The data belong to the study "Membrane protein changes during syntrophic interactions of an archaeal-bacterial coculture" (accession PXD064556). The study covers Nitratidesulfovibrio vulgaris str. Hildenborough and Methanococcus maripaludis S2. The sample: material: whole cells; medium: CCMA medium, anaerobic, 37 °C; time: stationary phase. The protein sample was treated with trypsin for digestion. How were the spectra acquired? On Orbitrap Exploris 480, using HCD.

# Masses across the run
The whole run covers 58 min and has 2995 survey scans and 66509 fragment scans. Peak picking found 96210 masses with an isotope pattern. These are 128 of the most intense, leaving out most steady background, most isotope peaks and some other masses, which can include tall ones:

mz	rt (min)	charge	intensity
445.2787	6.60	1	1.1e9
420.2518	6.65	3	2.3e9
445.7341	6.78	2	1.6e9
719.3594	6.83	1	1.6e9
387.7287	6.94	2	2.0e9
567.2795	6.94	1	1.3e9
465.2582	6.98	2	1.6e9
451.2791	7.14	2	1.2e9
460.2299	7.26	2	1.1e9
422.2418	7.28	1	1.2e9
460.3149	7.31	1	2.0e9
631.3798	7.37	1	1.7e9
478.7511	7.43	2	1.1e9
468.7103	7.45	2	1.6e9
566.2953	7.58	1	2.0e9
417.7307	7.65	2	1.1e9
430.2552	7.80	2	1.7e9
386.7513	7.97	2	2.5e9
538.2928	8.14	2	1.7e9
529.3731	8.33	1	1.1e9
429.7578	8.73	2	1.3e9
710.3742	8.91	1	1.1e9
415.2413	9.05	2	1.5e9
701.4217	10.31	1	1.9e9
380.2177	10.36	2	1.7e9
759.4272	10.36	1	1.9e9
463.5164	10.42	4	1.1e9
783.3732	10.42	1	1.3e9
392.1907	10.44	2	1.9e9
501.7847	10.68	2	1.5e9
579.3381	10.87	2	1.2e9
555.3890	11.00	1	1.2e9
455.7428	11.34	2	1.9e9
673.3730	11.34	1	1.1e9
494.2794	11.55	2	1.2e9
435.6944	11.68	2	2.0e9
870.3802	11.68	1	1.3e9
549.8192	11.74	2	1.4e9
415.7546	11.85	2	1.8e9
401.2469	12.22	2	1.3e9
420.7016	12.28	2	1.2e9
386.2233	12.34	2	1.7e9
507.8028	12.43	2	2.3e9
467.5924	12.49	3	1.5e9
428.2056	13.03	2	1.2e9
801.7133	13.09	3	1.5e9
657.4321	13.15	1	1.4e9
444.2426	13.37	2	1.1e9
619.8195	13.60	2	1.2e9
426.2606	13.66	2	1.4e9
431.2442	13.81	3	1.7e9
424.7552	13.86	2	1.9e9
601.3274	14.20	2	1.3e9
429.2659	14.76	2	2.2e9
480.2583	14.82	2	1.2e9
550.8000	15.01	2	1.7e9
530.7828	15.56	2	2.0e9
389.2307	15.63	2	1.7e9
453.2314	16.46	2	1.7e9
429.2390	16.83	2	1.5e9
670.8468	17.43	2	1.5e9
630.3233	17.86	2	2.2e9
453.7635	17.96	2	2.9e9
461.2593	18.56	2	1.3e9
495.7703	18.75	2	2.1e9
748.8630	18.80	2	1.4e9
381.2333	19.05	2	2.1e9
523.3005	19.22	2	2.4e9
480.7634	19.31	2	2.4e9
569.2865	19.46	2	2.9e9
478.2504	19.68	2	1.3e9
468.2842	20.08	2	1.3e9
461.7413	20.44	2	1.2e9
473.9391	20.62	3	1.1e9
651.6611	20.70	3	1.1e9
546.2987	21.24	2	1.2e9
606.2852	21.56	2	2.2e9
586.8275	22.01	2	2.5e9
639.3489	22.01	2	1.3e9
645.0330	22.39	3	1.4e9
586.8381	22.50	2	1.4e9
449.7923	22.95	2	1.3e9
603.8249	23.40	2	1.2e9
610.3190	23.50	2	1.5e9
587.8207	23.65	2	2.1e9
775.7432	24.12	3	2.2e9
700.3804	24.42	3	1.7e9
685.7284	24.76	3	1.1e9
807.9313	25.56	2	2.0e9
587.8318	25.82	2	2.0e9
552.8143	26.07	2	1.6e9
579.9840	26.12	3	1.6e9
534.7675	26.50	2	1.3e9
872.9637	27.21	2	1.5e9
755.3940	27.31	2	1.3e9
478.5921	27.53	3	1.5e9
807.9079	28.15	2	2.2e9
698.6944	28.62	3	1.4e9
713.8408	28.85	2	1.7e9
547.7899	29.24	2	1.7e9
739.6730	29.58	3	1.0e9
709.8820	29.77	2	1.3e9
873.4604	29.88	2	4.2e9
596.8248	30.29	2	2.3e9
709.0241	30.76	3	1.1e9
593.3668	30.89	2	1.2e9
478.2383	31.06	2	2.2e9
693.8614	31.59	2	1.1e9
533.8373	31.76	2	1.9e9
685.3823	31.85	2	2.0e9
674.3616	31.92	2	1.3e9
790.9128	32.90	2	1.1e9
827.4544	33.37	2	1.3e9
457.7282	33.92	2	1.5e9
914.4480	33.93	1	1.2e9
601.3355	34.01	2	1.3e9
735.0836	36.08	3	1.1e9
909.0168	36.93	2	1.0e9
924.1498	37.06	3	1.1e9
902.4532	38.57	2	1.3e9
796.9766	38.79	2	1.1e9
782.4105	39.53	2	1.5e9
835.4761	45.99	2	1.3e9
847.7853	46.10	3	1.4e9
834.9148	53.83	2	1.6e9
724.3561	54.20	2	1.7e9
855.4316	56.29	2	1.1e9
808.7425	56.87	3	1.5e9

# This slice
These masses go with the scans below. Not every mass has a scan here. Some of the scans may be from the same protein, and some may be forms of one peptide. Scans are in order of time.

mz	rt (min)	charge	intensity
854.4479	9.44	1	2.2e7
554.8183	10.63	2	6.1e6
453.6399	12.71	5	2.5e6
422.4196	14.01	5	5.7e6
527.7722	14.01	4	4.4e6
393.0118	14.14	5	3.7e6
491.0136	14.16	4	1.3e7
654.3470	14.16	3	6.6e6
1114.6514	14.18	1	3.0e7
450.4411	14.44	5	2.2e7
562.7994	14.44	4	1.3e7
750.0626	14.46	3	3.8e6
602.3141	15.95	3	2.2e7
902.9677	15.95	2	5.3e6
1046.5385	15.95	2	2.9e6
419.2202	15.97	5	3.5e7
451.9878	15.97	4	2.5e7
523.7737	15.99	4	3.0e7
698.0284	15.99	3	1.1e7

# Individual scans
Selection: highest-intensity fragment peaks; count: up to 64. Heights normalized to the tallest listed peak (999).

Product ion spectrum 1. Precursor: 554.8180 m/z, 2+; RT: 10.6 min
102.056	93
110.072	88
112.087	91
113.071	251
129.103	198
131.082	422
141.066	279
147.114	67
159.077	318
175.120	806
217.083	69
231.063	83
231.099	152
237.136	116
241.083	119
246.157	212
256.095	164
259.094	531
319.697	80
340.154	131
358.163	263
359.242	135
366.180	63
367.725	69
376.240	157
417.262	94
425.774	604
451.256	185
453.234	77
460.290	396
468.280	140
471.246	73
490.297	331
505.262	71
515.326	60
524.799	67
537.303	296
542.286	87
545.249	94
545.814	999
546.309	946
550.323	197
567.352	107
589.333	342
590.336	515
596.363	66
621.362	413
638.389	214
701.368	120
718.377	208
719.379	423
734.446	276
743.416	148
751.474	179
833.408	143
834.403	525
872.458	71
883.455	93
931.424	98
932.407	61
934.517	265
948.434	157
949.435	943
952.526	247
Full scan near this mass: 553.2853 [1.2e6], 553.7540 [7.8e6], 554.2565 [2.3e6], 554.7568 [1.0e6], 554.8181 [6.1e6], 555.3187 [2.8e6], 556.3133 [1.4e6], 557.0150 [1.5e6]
Marked peaks: y1 +R 175.120, y3 +HR 468.280, y4 +V 567.352, y5 +A 638.389, y5(2+) 319.697, y6 +L 751.474, y6(2+) 376.240, y7(2+) +V 425.774, y8(2+) +E 490.297, b2 +EE 259.094, b3 +V 358.163, b4 +L 471.246, b5 +A 542.286, b8 +VHR 934.517, y3-NH3 451.256, y4-NH3 550.323, y5-NH3 621.362, y6-NH3 734.446, y6-NH3(2+) 367.725, y7-NH3(2+) 417.262, b2-H2O 241.083, b3-H2O 340.154, b4-H2O 453.234, a1 102.056, a2 231.099, p-H2O(2+) 545.814, p-NH3(2+) 546.309, internal VH 237.136, imm H 110.072, imm R-NH3 112.087
Proposed sequence: EEVLAVHRR, confident, 99%
From: Phosphoenolpyruvate synthase (DVU_1833, Q72B07, Nitratidesulfovibrio vulgaris)

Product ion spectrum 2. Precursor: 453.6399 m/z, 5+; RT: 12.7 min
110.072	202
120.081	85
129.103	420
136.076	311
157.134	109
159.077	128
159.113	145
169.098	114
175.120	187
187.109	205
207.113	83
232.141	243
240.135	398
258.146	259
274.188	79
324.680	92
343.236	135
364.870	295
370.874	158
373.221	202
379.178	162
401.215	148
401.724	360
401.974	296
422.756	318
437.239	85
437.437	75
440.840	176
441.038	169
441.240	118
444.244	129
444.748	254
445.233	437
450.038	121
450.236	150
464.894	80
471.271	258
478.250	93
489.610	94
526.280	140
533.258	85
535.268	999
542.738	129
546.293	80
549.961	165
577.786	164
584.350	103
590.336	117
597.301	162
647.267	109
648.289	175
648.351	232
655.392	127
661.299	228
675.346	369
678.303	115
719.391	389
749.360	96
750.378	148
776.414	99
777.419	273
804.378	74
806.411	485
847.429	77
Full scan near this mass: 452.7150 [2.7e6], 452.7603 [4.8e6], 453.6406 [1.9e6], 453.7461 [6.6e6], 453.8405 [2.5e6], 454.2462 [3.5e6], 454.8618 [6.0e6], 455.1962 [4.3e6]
Marked peaks: y1 +R 175.120, y6(2+) 373.221, y7(2+) +V 422.756, y9(3+) +EH 370.874, y12(3+) +KLD 489.610, b5 661.299, b9(2+) 577.786, b5-CH4SO 597.301, p-CH4SO(5+) 440.840, p-H2O(5+) 450.038, p-NH3(5+) 450.236, imm H 110.072, p-CH4SO(5+)+i 441.038, p-CH4SO(5+)+2i 441.240
Proposed sequence: M[Oxidation]RELDHKLDEHVELATRR, probable, 90%
From: Phosphoenolpyruvate synthase (DVU_1833, Q72B07, Nitratidesulfovibrio vulgaris)
Further peaks fit a co-eluting peptide: VSAIGVGM[Oxidation]R/2 at m/z 453.25, with b2 187.109, b3 258.146, y3 379.178, y5 535.268, y6 648.351, y7 719.391

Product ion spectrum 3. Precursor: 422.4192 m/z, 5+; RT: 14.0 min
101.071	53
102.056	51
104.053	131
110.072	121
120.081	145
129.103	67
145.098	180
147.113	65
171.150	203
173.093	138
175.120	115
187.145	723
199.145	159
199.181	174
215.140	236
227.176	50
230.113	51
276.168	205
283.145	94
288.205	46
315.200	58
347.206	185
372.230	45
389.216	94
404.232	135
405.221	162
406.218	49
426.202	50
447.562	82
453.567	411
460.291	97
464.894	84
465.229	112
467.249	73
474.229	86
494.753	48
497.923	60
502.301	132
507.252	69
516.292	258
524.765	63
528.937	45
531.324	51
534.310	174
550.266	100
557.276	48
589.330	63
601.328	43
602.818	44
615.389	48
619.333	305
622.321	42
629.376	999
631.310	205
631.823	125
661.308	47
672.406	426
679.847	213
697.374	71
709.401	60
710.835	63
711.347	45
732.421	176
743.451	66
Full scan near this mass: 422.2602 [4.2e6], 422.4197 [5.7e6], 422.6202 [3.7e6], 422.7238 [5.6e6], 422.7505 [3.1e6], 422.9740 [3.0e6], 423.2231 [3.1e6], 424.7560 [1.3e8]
Marked peaks: y1 +R 175.120, y2 +T 276.168, y3 +A 347.206, y4 +L 460.291, y5 +E 589.330, b11(2+) 710.835, b11(3+) 474.229, b12(3+) +V 507.252, b13(3+) +E 550.266, y7-H2O(2+) 404.232, imm E 102.056, imm M 104.053, imm H 110.072
Proposed sequence: M[Oxidation]RELDHKLDEHVELATR, probable, 90%
From: Phosphoenolpyruvate synthase (DVU_1833, Q72B07, Nitratidesulfovibrio vulgaris)
Further peaks fit a co-eluting peptide: TAGLLGQGK/2 at m/z 422.75, with y1 147.113, b2 173.093, b3 230.113, y4 389.216, y5 502.301, y6 615.389, y7 672.406

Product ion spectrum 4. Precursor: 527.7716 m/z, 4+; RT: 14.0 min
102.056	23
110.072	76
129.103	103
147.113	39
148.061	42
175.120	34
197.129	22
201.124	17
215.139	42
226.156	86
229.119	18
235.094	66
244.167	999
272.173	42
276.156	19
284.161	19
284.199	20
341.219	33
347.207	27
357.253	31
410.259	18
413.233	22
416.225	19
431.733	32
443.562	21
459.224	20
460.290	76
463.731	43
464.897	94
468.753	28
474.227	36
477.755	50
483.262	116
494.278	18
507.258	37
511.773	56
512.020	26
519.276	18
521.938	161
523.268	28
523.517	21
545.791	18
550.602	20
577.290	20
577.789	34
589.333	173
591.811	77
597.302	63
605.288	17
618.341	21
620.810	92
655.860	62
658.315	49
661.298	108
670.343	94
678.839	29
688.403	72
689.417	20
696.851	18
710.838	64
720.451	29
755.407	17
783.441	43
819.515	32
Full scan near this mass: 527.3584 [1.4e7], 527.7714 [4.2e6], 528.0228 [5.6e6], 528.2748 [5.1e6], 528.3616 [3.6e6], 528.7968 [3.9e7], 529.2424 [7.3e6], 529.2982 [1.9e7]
The same neutral mass as scan 3, at another charge and at about the same time. Shared peaks include scan 3's b11(2+), b11(3+), y1, y3, y4 and y5.
Marked peaks: y1 +R 175.120, y3 +AT 347.207, y4 +L 460.290, y5 +E 589.333, y6 +V 688.403, y7(2+) +H 413.233, y8(2+) +E 477.755, y10(2+) +LD 591.811, y11(2+) +K 655.860, y12(3+) +H 483.262, b5 661.298, b7(2+) +HK 463.731, b9(2+) +LD 577.789, b11(2+) +EH 710.838, b11(3+) 474.227, y8-H2O(2+) 468.753, b5-CH4SO 597.302, p-CH4SO(4+) 511.773, p-H2O(4+) 523.268, p-NH3(4+) 523.517, internal LDHK 494.278, imm E 102.056, imm H 110.072, p-CH4SO(4+)+i 512.020
Proposed sequence: M[Oxidation]RELDHKLDEHVELATR, confident, 99%
From: Phosphoenolpyruvate synthase (DVU_1833, Q72B07, Nitratidesulfovibrio vulgaris)

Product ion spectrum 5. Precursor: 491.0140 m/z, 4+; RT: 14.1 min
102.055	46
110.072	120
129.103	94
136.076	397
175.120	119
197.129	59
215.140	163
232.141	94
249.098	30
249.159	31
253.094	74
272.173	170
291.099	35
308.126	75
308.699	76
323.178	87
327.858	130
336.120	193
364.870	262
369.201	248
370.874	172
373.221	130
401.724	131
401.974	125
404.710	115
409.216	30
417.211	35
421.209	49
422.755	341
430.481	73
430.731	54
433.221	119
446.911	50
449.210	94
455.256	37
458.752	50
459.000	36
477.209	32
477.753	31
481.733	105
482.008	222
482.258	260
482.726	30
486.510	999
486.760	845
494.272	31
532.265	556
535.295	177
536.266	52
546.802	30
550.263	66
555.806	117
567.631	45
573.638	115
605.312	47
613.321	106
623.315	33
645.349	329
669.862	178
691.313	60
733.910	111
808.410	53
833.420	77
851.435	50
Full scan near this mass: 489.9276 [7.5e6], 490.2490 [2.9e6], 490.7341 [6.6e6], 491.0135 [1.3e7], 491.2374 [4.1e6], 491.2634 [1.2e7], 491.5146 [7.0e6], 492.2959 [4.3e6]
Against scan 2, this peptide measures about 303.14 Da lighter. The peaks in common include that scan's y1, y6(2+), y7(2+) and y9(3+).
Marked peaks: y1 +R 175.120, y5(2+) 308.699, y6(2+) +E 373.221, y7(2+) +V 422.755, y8(3+) +H 327.858, y9(2+) +E 555.806, y9(3+) 370.874, y10(2+) +D 613.321, y10(3+) 409.216, y11(2+) +L 669.862, y11(3+) 446.911, y12(2+) +K 733.910, y13(3+) +H 535.295, y13(4+) 401.724, y14(3+) +D 573.638, y14(4+) 430.481, y15(4+) +L 458.752, b5 623.315, b7 +LD 851.435, y9-H2O(2+) 546.802, b4-H2O 477.209, b5-H2O 605.312, b7-H2O 833.420, b7-H2O(2+) 417.211, b8-H2O(2+) 481.733, b9-H2O(2+) 550.263, a1 102.055, a2 215.140, p-H2O(4+) 486.510, p-NH3(4+) 486.760, internal DH 253.094, internal LDHK 494.272, imm H 110.072, y13(4+)+i 401.974, y14(4+)+i 430.731, y15(4+)+i 459.000
Proposed sequence: ELDHKLDEHVELATRR, confident, 99%
From: Phosphoenolpyruvate synthase (DVU_1833, Q72B07, Nitratidesulfovibrio vulgaris)

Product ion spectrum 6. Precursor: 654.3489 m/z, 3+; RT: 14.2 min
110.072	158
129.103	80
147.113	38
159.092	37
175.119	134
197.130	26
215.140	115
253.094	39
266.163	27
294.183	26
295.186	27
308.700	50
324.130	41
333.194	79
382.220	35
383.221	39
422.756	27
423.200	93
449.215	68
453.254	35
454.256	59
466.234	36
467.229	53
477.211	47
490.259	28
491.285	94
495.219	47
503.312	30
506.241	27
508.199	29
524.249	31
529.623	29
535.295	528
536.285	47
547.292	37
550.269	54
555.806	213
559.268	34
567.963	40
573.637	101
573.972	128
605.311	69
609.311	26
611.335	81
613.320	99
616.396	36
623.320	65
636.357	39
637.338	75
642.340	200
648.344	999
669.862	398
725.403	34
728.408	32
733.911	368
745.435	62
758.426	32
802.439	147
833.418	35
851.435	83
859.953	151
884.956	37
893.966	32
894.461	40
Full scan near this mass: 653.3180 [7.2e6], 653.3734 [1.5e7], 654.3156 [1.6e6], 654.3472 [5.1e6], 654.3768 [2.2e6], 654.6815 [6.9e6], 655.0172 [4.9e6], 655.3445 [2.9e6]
The same neutral mass as scan 5, at another charge and at about the same time. The peaks in common include that scan's y5(2+), y7(2+), y9(2+), y10(2+), y11(2+), y12(2+), y13(3+) and y14(3+).
Marked peaks: y1 +R 175.119, y4 +ATR 503.312, y5 +L 616.396, y5(2+) 308.700, y6 +E 745.435, y7(2+) +V 422.756, y8(2+) +H 491.285, y9(2+) +E 555.806, y10(2+) +D 613.320, y11(2+) +L 669.862, y12(2+) +K 733.911, y13(2+) +H 802.439, y13(3+) 535.295, y14(2+) +D 859.953, y14(3+) 573.637, y15(3+) +L 611.335, b4 495.219, b5 +K 623.320, b7 +LD 851.435, b9(2+) +EH 559.268, b15(2+) 893.966, y6-NH3 728.408, y9-NH3(2+) 547.292, y12-NH3(2+) 725.403, b4-H2O 477.211, b5-H2O 605.311, b7-H2O 833.418, b9-H2O(2+) 550.269, b15-H2O(2+) 884.956, a2 215.140, a4 467.229, p-H2O(3+) 648.344, internal DH 253.094, internal HK 266.163, imm H 110.072, y14(3+)+i 573.972, b15(2+)+i 894.461
Proposed sequence: ELDHKLDEHVELATRR, confident, 99%
From: Phosphoenolpyruvate synthase (DVU_1833, Q72B07, Nitratidesulfovibrio vulgaris)

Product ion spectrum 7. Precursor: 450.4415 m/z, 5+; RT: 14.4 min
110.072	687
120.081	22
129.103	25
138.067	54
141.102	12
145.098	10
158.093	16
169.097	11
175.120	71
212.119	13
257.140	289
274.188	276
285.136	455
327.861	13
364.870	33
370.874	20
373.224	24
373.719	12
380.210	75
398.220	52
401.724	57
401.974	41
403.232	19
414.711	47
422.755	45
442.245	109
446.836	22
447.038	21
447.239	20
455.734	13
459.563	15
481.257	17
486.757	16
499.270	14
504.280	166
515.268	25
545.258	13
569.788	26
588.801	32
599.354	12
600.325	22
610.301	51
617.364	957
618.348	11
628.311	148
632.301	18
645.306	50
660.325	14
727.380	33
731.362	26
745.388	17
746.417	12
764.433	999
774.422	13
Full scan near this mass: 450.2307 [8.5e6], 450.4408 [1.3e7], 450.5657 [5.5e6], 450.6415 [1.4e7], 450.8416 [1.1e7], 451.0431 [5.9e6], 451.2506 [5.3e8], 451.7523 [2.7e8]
Relative to scan 2, this peptide measures about 15.99 Da lighter. Shared peaks include scan 2's y1, y6(2+), y7(2+) and y9(3+). Moved by the same mass, divided by the ion's charge: that scan's b5 to 645.306, b9(2+) to 569.788.
Marked peaks: y1 +R 175.120, y6(2+) 373.224, y7(2+) +V 422.755, y8(3+) +H 327.861, y9(3+) +E 370.874, b5 645.306, b7(2+) +HK 455.734, b9(2+) +LD 569.788, y1-NH3 158.093, p-H2O(5+) 446.836, p-NH3(5+) 447.038, imm H 110.072, p-NH3(5+)+i 447.239
Proposed sequence: MRELDHKLDEHVELATRR, probable, 90%
From: Phosphoenolpyruvate synthase (DVU_1833, Q72B07, Nitratidesulfovibrio vulgaris)
Further peaks fit a co-eluting peptide: HFLTEVR/2 at m/z 451.25, with y2 274.188, b2 285.136, b3 398.220, y3 403.232, b4 499.270, y4 504.280, y5 617.364, b5 628.311, b6 727.380, y6 764.433

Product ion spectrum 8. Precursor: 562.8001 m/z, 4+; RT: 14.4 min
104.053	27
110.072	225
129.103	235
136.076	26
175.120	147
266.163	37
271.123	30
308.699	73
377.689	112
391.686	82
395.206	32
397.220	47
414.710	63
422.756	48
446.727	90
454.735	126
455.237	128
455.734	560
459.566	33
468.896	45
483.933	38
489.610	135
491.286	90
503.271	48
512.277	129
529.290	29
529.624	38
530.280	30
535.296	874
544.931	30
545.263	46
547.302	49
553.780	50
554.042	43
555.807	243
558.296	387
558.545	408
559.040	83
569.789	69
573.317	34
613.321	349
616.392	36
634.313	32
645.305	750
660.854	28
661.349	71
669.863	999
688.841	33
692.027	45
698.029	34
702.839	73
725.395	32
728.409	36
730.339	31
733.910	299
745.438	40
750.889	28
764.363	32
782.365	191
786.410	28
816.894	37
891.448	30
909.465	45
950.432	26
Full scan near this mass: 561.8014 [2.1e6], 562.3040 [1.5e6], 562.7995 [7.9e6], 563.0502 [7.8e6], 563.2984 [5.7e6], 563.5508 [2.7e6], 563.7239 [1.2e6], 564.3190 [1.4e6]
Same neutral mass as scan 7, at another charge and at about the same time. Shared peaks include that scan's b5, b7(2+), b9(2+), y1 and y7(2+).
Marked peaks: y1 +R 175.120, y5 616.392, y5(2+) 308.699, y6 +E 745.438, y7(2+) +V 422.756, y8(2+) +H 491.286, y9(2+) +E 555.807, y10(2+) +D 613.321, y11(2+) +L 669.863, y12(2+) +K 733.910, y12(3+) 489.610, y13(3+) +H 535.296, b4 530.280, b5 +D 645.305, b6 +H 782.365, b6(2+) 391.686, b7(2+) +K 455.734, b8(2+) +L 512.277, b9(2+) +D 569.789, b10(2+) +E 634.313, b11(2+) +H 702.839, b11(3+) 468.896, b13(2+) +VE 816.894, b13(3+) 544.931, b17(3+) 692.027, y6-NH3 728.409, y11-H2O(2+) 660.854, y11-NH3(2+) 661.349, y12-NH3(2+) 725.395, b2-NH3 271.123, b7-H2O(2+) 446.727, b8-H2O(2+) 503.271, p-H2O(4+) 558.296, p-NH3(4+) 558.545, internal HK 266.163, imm M 104.053, imm H 110.072, b13(3+)+i 545.263
Proposed sequence: MRELDHKLDEHVELATRR, confident, 99%
From: Phosphoenolpyruvate synthase (DVU_1833, Q72B07, Nitratidesulfovibrio vulgaris)

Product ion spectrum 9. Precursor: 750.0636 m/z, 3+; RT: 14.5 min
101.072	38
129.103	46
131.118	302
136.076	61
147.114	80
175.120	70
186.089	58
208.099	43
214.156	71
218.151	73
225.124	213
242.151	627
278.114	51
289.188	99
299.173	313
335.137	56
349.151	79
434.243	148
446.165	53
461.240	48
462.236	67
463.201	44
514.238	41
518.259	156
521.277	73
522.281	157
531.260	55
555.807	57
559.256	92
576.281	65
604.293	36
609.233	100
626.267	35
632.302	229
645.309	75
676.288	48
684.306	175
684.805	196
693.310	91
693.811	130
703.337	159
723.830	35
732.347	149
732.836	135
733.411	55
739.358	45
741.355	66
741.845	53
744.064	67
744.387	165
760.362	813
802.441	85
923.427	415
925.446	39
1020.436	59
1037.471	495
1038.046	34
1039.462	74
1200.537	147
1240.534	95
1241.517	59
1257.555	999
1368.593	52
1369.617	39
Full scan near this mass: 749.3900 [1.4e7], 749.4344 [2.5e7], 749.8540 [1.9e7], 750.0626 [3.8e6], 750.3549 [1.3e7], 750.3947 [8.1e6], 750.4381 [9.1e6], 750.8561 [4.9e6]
Same neutral mass as scan 8, at another charge and at about the same time. Shared peaks include that scan's b5, y1 and y9(2+).
Marked peaks: y1 +R 175.120, y9(2+) 555.807, y13(2+) 802.441, b5 645.309, p-H2O(3+) 744.064, p-NH3(3+) 744.387
Proposed sequence: MRELDHKLDEHVELATRR, possible, 60%; else other, possible, 40%
From: Phosphoenolpyruvate synthase (DVU_1833, Q72B07, Nitratidesulfovibrio vulgaris), if the peptide is right
Further peaks fit a co-eluting peptide: IQGYNYGANGGDAAK/2 at m/z 749.85, with y1 147.114, y2 218.151, b2 242.151, y3 289.188, b3 299.173, b4 462.236, y6 518.259, b5 576.281, y7 632.302, y8 703.337, y9 760.362, y10 923.427, y11 1037.471, y13 1257.555

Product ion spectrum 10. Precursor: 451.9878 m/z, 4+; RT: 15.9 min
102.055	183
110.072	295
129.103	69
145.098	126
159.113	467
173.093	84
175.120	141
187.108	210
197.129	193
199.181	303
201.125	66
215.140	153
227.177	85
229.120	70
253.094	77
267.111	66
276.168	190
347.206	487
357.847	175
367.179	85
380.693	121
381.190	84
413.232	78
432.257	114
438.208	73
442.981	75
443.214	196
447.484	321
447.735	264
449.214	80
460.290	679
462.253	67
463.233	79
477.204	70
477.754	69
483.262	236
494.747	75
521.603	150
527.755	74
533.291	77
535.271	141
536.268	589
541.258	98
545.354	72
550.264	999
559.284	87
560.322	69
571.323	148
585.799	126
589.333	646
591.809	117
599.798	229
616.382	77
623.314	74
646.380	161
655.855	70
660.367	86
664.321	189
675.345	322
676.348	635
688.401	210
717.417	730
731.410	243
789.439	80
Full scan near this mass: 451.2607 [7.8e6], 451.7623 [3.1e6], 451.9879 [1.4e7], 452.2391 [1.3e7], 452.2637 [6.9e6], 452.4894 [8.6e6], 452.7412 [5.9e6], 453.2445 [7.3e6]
Compared with scan 6, this peptide measures about 156.10 Da lighter. The peaks in common include scan 6's b5 and y1. Shifted by that mass, divided by the ion's charge: that scan's y4 to 347.206 (y3 here), y5 to 460.290 (y4 here), y6 to 589.333 (y5 here), y8(2+) to 413.232 (y7(2+) here), y9(2+) to 477.754 (y8(2+) here).
Marked peaks: y1 +R 175.120, y2 +T 276.168, y3 +A 347.206, y4 +L 460.290, y5 +E 589.333, y6 +V 688.401, y7(2+) +H 413.232, y8(2+) +E 477.754, y9(2+) +D 535.271, y10(2+) +L 591.809, y11(2+) +K 655.855, y12(3+) +H 483.262, y13(3+) +D 521.603, b5 623.314, b11(3+) 449.214, y5-H2O 571.323, b4-H2O 477.204, b9-H2O(2+) 550.264, b10-H2O(2+) 599.798, b11-H2O(2+) 664.321, a1 102.055, a2 215.140, p-H2O(4+) 447.484, p-NH3(4+) 447.735, internal AT-CO 145.098, internal AT 173.093, internal LD-CO 201.125, internal LD 229.120, internal DH 253.094, internal EH 267.111, internal DHK 381.190, imm H 110.072
Proposed sequence: ELDHKLDEHVELATR, confident, 99%
From: Phosphoenolpyruvate synthase (DVU_1833, Q72B07, Nitratidesulfovibrio vulgaris)

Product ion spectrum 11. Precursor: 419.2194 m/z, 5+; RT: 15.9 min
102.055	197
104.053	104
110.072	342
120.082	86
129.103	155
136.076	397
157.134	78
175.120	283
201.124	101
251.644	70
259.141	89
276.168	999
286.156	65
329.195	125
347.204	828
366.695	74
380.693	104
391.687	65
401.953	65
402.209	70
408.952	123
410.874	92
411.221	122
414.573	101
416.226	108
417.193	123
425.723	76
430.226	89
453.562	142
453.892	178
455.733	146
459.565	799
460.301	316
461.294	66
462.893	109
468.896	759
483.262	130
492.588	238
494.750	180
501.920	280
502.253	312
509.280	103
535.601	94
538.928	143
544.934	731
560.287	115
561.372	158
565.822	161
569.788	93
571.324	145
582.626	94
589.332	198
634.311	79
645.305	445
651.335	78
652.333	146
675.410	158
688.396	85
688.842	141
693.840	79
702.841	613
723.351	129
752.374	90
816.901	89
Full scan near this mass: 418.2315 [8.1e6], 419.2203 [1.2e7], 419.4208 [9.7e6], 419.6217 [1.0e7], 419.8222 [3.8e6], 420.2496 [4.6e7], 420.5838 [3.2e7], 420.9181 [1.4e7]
Compared with scan 4, this peptide measures about 16.00 Da lighter. Shared peaks include that scan's y1, y3, y5, y6 and y12(3+). Moved by the same mass, divided by the ion's charge: scan 4's b5 to 645.305, b7(2+) to 455.733, b9(2+) to 569.788, b11(2+) to 702.841, b11(3+) to 468.896.
Marked peaks: y1 +R 175.120, y2 +T 276.168, y3 +A 347.204, y5 +EL 589.332, y6 +V 688.396, y12(3+) 483.262, b3 +MRE 417.193, b5 +LD 645.305, b6(2+) +H 391.687, b7(2+) +K 455.733, b9(2+) +LD 569.788, b10(2+) +E 634.311, b11(2+) +H 702.841, b11(3+) 468.896, b12(2+) +V 752.374, b12(3+) 501.920, b13(2+) +E 816.901, b13(3+) 544.934, b14(3+) +L 582.626, y2-NH3 259.141, y3-H2O 329.195, y5-H2O 571.324, b11-H2O(2+) 693.840, imm E 102.055, imm M 104.053, imm H 110.072, b12(3+)+i 502.253
Proposed sequence: MRELDHKLDEHVELATR, confident, 99%
From: Phosphoenolpyruvate synthase (DVU_1833, Q72B07, Nitratidesulfovibrio vulgaris)

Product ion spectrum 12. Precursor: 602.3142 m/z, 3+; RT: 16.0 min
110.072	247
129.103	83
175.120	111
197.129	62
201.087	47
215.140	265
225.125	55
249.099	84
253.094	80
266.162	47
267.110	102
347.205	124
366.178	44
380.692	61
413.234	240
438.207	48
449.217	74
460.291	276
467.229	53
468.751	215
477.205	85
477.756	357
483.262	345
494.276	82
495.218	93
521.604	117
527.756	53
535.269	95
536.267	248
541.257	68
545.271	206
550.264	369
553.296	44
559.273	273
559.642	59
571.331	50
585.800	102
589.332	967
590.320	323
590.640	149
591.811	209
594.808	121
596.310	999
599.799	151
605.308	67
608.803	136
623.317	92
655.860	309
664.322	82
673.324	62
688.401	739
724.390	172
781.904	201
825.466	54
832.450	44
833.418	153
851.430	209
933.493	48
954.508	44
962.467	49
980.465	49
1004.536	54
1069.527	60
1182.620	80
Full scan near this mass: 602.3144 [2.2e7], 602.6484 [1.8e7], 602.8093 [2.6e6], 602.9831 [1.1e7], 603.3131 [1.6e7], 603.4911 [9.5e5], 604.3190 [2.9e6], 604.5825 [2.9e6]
The same neutral mass as scan 10, in a different charge state and at about the same time. Recurring here: that scan's y6, y7(2+), y8(2+), y9(2+), y10(2+), y11(2+), y12(3+) and y13(3+).
Marked peaks: y1 +R 175.120, y3 +AT 347.205, y4 +L 460.291, y5 +E 589.332, y6 +V 688.401, y7 +H 825.466, y7(2+) 413.234, y8 +E 954.508, y8(2+) 477.756, y9 +D 1069.527, y9(2+) 535.269, y10 +L 1182.620, y10(2+) 591.811, y11(2+) +K 655.860, y12(2+) +H 724.390, y12(3+) 483.262, y13(2+) +D 781.904, y13(3+) 521.604, b4 495.218, b5 +K 623.317, b7 +LD 851.430, b8 +E 980.465, b9(2+) +H 559.273, b10(2+) +V 608.803, b11(2+) +E 673.324, y8-H2O(2+) 468.751, b2-H2O 225.125, b4-H2O 477.205, b5-H2O 605.308, b7-H2O 833.418, b8-H2O 962.467, b9-H2O(2+) 550.264, b10-H2O(2+) 599.799, b11-H2O(2+) 664.322, a2 215.140, a4 467.229, p-H2O(3+) 596.310, internal EH-H2O 249.099, internal DH 253.094, internal HK 266.162, internal EH 267.110, internal LDH 366.178, internal LDHK 494.276, imm H 110.072
Proposed sequence: ELDHKLDEHVELATR, confident, 99%
From: Phosphoenolpyruvate synthase (DVU_1833, Q72B07, Nitratidesulfovibrio vulgaris)

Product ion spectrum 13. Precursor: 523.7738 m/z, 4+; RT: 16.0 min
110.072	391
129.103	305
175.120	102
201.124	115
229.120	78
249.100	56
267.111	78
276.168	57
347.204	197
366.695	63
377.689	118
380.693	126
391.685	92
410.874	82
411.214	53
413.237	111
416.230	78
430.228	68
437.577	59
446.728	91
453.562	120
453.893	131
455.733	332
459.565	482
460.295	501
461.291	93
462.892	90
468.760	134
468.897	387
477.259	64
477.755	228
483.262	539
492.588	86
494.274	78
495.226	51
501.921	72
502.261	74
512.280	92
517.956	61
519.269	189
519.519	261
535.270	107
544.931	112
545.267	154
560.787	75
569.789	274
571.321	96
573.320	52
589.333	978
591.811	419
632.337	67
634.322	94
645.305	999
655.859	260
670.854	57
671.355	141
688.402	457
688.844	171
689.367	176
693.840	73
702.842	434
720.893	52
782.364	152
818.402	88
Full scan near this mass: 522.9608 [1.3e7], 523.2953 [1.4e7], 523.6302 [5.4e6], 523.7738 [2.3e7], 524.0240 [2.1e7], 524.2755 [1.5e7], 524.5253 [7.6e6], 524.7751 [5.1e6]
The same neutral mass as scan 11, in a different charge state and at about the same time. The peaks in common include that scan's b12(3+), b13(3+), y1, y2, y3, y5, y6 and y12(3+).
Marked peaks: y1 +R 175.120, y2 +T 276.168, y3 +A 347.204, y4 +L 460.295, y5 +E 589.333, y6 +V 688.402, y7(2+) +H 413.237, y8(2+) +E 477.755, y9(2+) +D 535.270, y10(2+) +L 591.811, y11(2+) +K 655.859, y11(3+) 437.577, y12(3+) +H 483.262, b5 645.305, b6 +H 782.364, b6(2+) 391.685, b7(2+) +K 455.733, b8(2+) +L 512.280, b9(2+) +D 569.789, b11(2+) +EH 702.842, b11(3+) 468.897, b12(3+) +V 501.921, b13(3+) +E 544.931, y5-H2O 571.321, b7-H2O(2+) 446.728, b9-H2O(2+) 560.787, b11-H2O(2+) 693.840, p-H2O(4+) 519.269, p-NH3(4+) 519.519, internal LD-CO 201.124, internal LD 229.120, internal EH-H2O 249.100, internal EH 267.111, internal LDHK 494.274, imm H 110.072, b13(3+)+i 545.267
Proposed sequence: MRELDHKLDEHVELATR, confident, 99%
From: Phosphoenolpyruvate synthase (DVU_1833, Q72B07, Nitratidesulfovibrio vulgaris)

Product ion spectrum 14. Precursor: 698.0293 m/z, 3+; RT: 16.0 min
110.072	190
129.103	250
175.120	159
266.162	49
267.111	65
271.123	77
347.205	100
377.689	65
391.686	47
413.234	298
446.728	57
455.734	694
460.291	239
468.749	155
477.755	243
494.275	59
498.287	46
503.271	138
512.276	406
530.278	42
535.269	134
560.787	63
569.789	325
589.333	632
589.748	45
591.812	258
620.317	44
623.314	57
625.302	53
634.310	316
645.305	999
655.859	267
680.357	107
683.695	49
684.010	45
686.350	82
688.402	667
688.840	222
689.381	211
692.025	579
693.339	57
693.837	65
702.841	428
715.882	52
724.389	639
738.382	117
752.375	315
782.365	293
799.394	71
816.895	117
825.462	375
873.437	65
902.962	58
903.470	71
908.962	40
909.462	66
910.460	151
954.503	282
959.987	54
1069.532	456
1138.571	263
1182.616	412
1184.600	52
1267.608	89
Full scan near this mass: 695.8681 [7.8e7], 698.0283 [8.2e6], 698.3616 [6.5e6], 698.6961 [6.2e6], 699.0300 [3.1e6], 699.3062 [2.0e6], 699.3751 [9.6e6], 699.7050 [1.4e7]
Same neutral mass as scan 13, at another charge and at about the same time. The peaks in common include scan 13's y4, y5, y6, y7(2+), y8(2+), y9(2+), y10(2+) and y11(2+).
Marked peaks: y1 +R 175.120, y3 +AT 347.205, y4 +L 460.291, y5 +E 589.333, y6 +V 688.402, y7 +H 825.462, y7(2+) 413.234, y8 +E 954.503, y8(2+) 477.755, y9 +D 1069.532, y9(2+) 535.269, y10 +L 1182.616, y10(2+) 591.812, y11(2+) +K 655.859, y12(2+) +H 724.389, y15(2+) +ELD 902.962, b4 530.278, b5 +D 645.305, b6 +H 782.365, b6(2+) 391.686, b7 +K 910.460, b7(2+) 455.734, b8(2+) +L 512.276, b9 +D 1138.571, b9(2+) 569.789, b10 +E 1267.608, b10(2+) 634.310, b11(2+) +H 702.841, b12(2+) +V 752.375, b13(2+) +E 816.895, b14(2+) +L 873.437, b15(2+) +A 908.962, y8-H2O(2+) 468.749, y12-NH3(2+) 715.882, b2-NH3 271.123, b7-H2O(2+) 446.728, b8-H2O(2+) 503.271, b9-H2O(2+) 560.787, b10-H2O(2+) 625.302, b11-H2O(2+) 693.837, p-H2O(3+) 692.025, internal HK 266.162, internal EH 267.111, internal LDHK 494.275, imm H 110.072, y15(2+)+i 903.470, b15(2+)+i 909.462
Proposed sequence: MRELDHKLDEHVELATR, confident, 99%
From: Phosphoenolpyruvate synthase (DVU_1833, Q72B07, Nitratidesulfovibrio vulgaris)

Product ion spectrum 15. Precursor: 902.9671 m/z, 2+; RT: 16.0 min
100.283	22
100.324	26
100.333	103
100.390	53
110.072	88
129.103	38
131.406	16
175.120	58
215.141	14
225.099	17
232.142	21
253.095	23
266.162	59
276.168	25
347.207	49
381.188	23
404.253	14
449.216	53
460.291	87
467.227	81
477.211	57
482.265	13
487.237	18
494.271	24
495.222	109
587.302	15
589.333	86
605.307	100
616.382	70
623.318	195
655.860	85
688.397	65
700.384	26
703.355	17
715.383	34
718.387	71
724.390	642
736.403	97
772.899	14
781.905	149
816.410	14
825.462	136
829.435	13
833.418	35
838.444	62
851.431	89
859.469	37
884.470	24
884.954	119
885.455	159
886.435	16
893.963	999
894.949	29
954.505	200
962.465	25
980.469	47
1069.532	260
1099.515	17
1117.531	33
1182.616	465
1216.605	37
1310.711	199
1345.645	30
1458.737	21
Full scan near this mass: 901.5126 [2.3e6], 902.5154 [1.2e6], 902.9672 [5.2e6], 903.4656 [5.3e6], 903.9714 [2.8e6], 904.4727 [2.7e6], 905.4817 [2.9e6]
Same neutral mass as scan 12, in a different charge state and at about the same time. The peaks in common include that scan's y6, y7, y8, y9, y10, y11(2+), y12(2+) and y13(2+).
Marked peaks: y1 +R 175.120, y2 +T 276.168, y3 +A 347.207, y4 +L 460.291, y5 +E 589.333, y6 +V 688.397, y7 +H 825.462, y8 +E 954.505, y9 +D 1069.532, y10 +L 1182.616, y11 +K 1310.711, y11(2+) 655.860, y12(2+) +H 724.390, y13(2+) +D 781.905, y14(2+) +L 838.444, b4 495.222, b5 +K 623.318, b6 +L 736.403, b7 +D 851.431, b8 +E 980.469, b9 +H 1117.531, b10 +V 1216.605, b11 +E 1345.645, b12 +L 1458.737, y12-H2O(2+) 715.383, y13-H2O(2+) 772.899, y14-H2O(2+) 829.435, b4-H2O 477.211, b5-H2O 605.307, b6-H2O 718.387, b7-H2O 833.418, b8-H2O 962.465, b9-H2O 1099.515, a2 215.141, a4 467.227, p-H2O(2+) 893.963, internal DH-CO 225.099, internal DH 253.095, internal HK 266.162, internal DHK 381.188, internal LDHK 494.271, imm H 110.072
Proposed sequence: ELDHKLDEHVELATR, confident, 99%
From: Phosphoenolpyruvate synthase (DVU_1833, Q72B07, Nitratidesulfovibrio vulgaris)

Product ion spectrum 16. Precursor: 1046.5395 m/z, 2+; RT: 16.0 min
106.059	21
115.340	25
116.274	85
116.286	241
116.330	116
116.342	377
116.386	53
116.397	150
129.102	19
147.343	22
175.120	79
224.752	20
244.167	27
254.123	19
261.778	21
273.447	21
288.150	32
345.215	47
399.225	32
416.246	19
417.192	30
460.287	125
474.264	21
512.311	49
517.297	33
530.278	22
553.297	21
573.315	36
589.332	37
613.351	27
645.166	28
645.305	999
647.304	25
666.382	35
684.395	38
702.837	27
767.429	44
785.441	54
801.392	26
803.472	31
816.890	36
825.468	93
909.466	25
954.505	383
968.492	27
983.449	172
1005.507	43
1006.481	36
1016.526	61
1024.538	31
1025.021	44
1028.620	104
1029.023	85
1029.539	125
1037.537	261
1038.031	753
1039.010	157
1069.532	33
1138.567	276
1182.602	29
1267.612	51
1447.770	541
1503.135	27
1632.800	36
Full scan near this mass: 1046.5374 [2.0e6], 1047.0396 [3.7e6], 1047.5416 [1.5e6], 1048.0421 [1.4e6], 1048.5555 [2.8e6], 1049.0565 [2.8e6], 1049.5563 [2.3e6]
Same neutral mass as scan 14, at another charge and at about the same time. Shared peaks include that scan's b13(2+), y1, y4, y5, y7, y8, y9 and y10.
Marked peaks: y1 +R 175.120, y4 +LAT 460.287, y5 +E 589.332, y7 +HV 825.468, y8 +E 954.505, y9 +D 1069.532, y10 +L 1182.602, y12 +HK 1447.770, b2 +MR 288.150, b3 +E 417.192, b4 +L 530.278, b5 +D 645.305, b9 1138.567, b10 +E 1267.612, b11(2+) +H 702.837, b13 +VE 1632.800, b13(2+) 816.890, p-H2O(2+) 1037.537, p-NH3(2+) 1038.031
Proposed sequence: MRELDHKLDEHVELATR, confident, 99%
From: Phosphoenolpyruvate synthase (DVU_1833, Q72B07, Nitratidesulfovibrio vulgaris)

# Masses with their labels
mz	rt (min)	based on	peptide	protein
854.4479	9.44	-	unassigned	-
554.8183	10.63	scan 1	EEVLAVHRR	Phosphoenolpyruvate synthase (Q72B07)
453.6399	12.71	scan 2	M[Oxidation]RELDHKLDEHVELATRR	Phosphoenolpyruvate synthase (Q72B07)
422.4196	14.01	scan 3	M[Oxidation]RELDHKLDEHVELATR	Phosphoenolpyruvate synthase (Q72B07)
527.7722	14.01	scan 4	M[Oxidation]RELDHKLDEHVELATR	Phosphoenolpyruvate synthase (Q72B07)
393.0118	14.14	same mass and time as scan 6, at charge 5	ELDHKLDEHVELATRR	Phosphoenolpyruvate synthase (Q72B07)
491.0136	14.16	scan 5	ELDHKLDEHVELATRR	Phosphoenolpyruvate synthase (Q72B07)
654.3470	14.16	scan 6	ELDHKLDEHVELATRR	Phosphoenolpyruvate synthase (Q72B07)
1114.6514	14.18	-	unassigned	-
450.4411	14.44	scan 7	MRELDHKLDEHVELATRR	Phosphoenolpyruvate synthase (Q72B07)
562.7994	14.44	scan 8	MRELDHKLDEHVELATRR	Phosphoenolpyruvate synthase (Q72B07)
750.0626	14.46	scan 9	MRELDHKLDEHVELATRR (uncertain)	Phosphoenolpyruvate synthase (Q72B07), if the peptide is right
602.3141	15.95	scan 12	ELDHKLDEHVELATR	Phosphoenolpyruvate synthase (Q72B07)
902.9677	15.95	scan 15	ELDHKLDEHVELATR	Phosphoenolpyruvate synthase (Q72B07)
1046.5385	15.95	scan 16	MRELDHKLDEHVELATR	Phosphoenolpyruvate synthase (Q72B07)
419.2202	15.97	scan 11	MRELDHKLDEHVELATR	Phosphoenolpyruvate synthase (Q72B07)
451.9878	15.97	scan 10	ELDHKLDEHVELATR	Phosphoenolpyruvate synthase (Q72B07)
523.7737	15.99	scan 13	MRELDHKLDEHVELATR	Phosphoenolpyruvate synthase (Q72B07)
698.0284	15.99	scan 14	MRELDHKLDEHVELATR	Phosphoenolpyruvate synthase (Q72B07)

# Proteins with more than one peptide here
- Scans 1, 2, 3, 4, 5, 6, 7, 8, 10, 11, 12, 13, 14, 15 and 16: 5 peptides of Phosphoenolpyruvate synthase (DVU_1833, Q72B07, Nitratidesulfovibrio vulgaris). These scans cover residues 704-730 of its 1191 residues. Scan 9 may belong here too.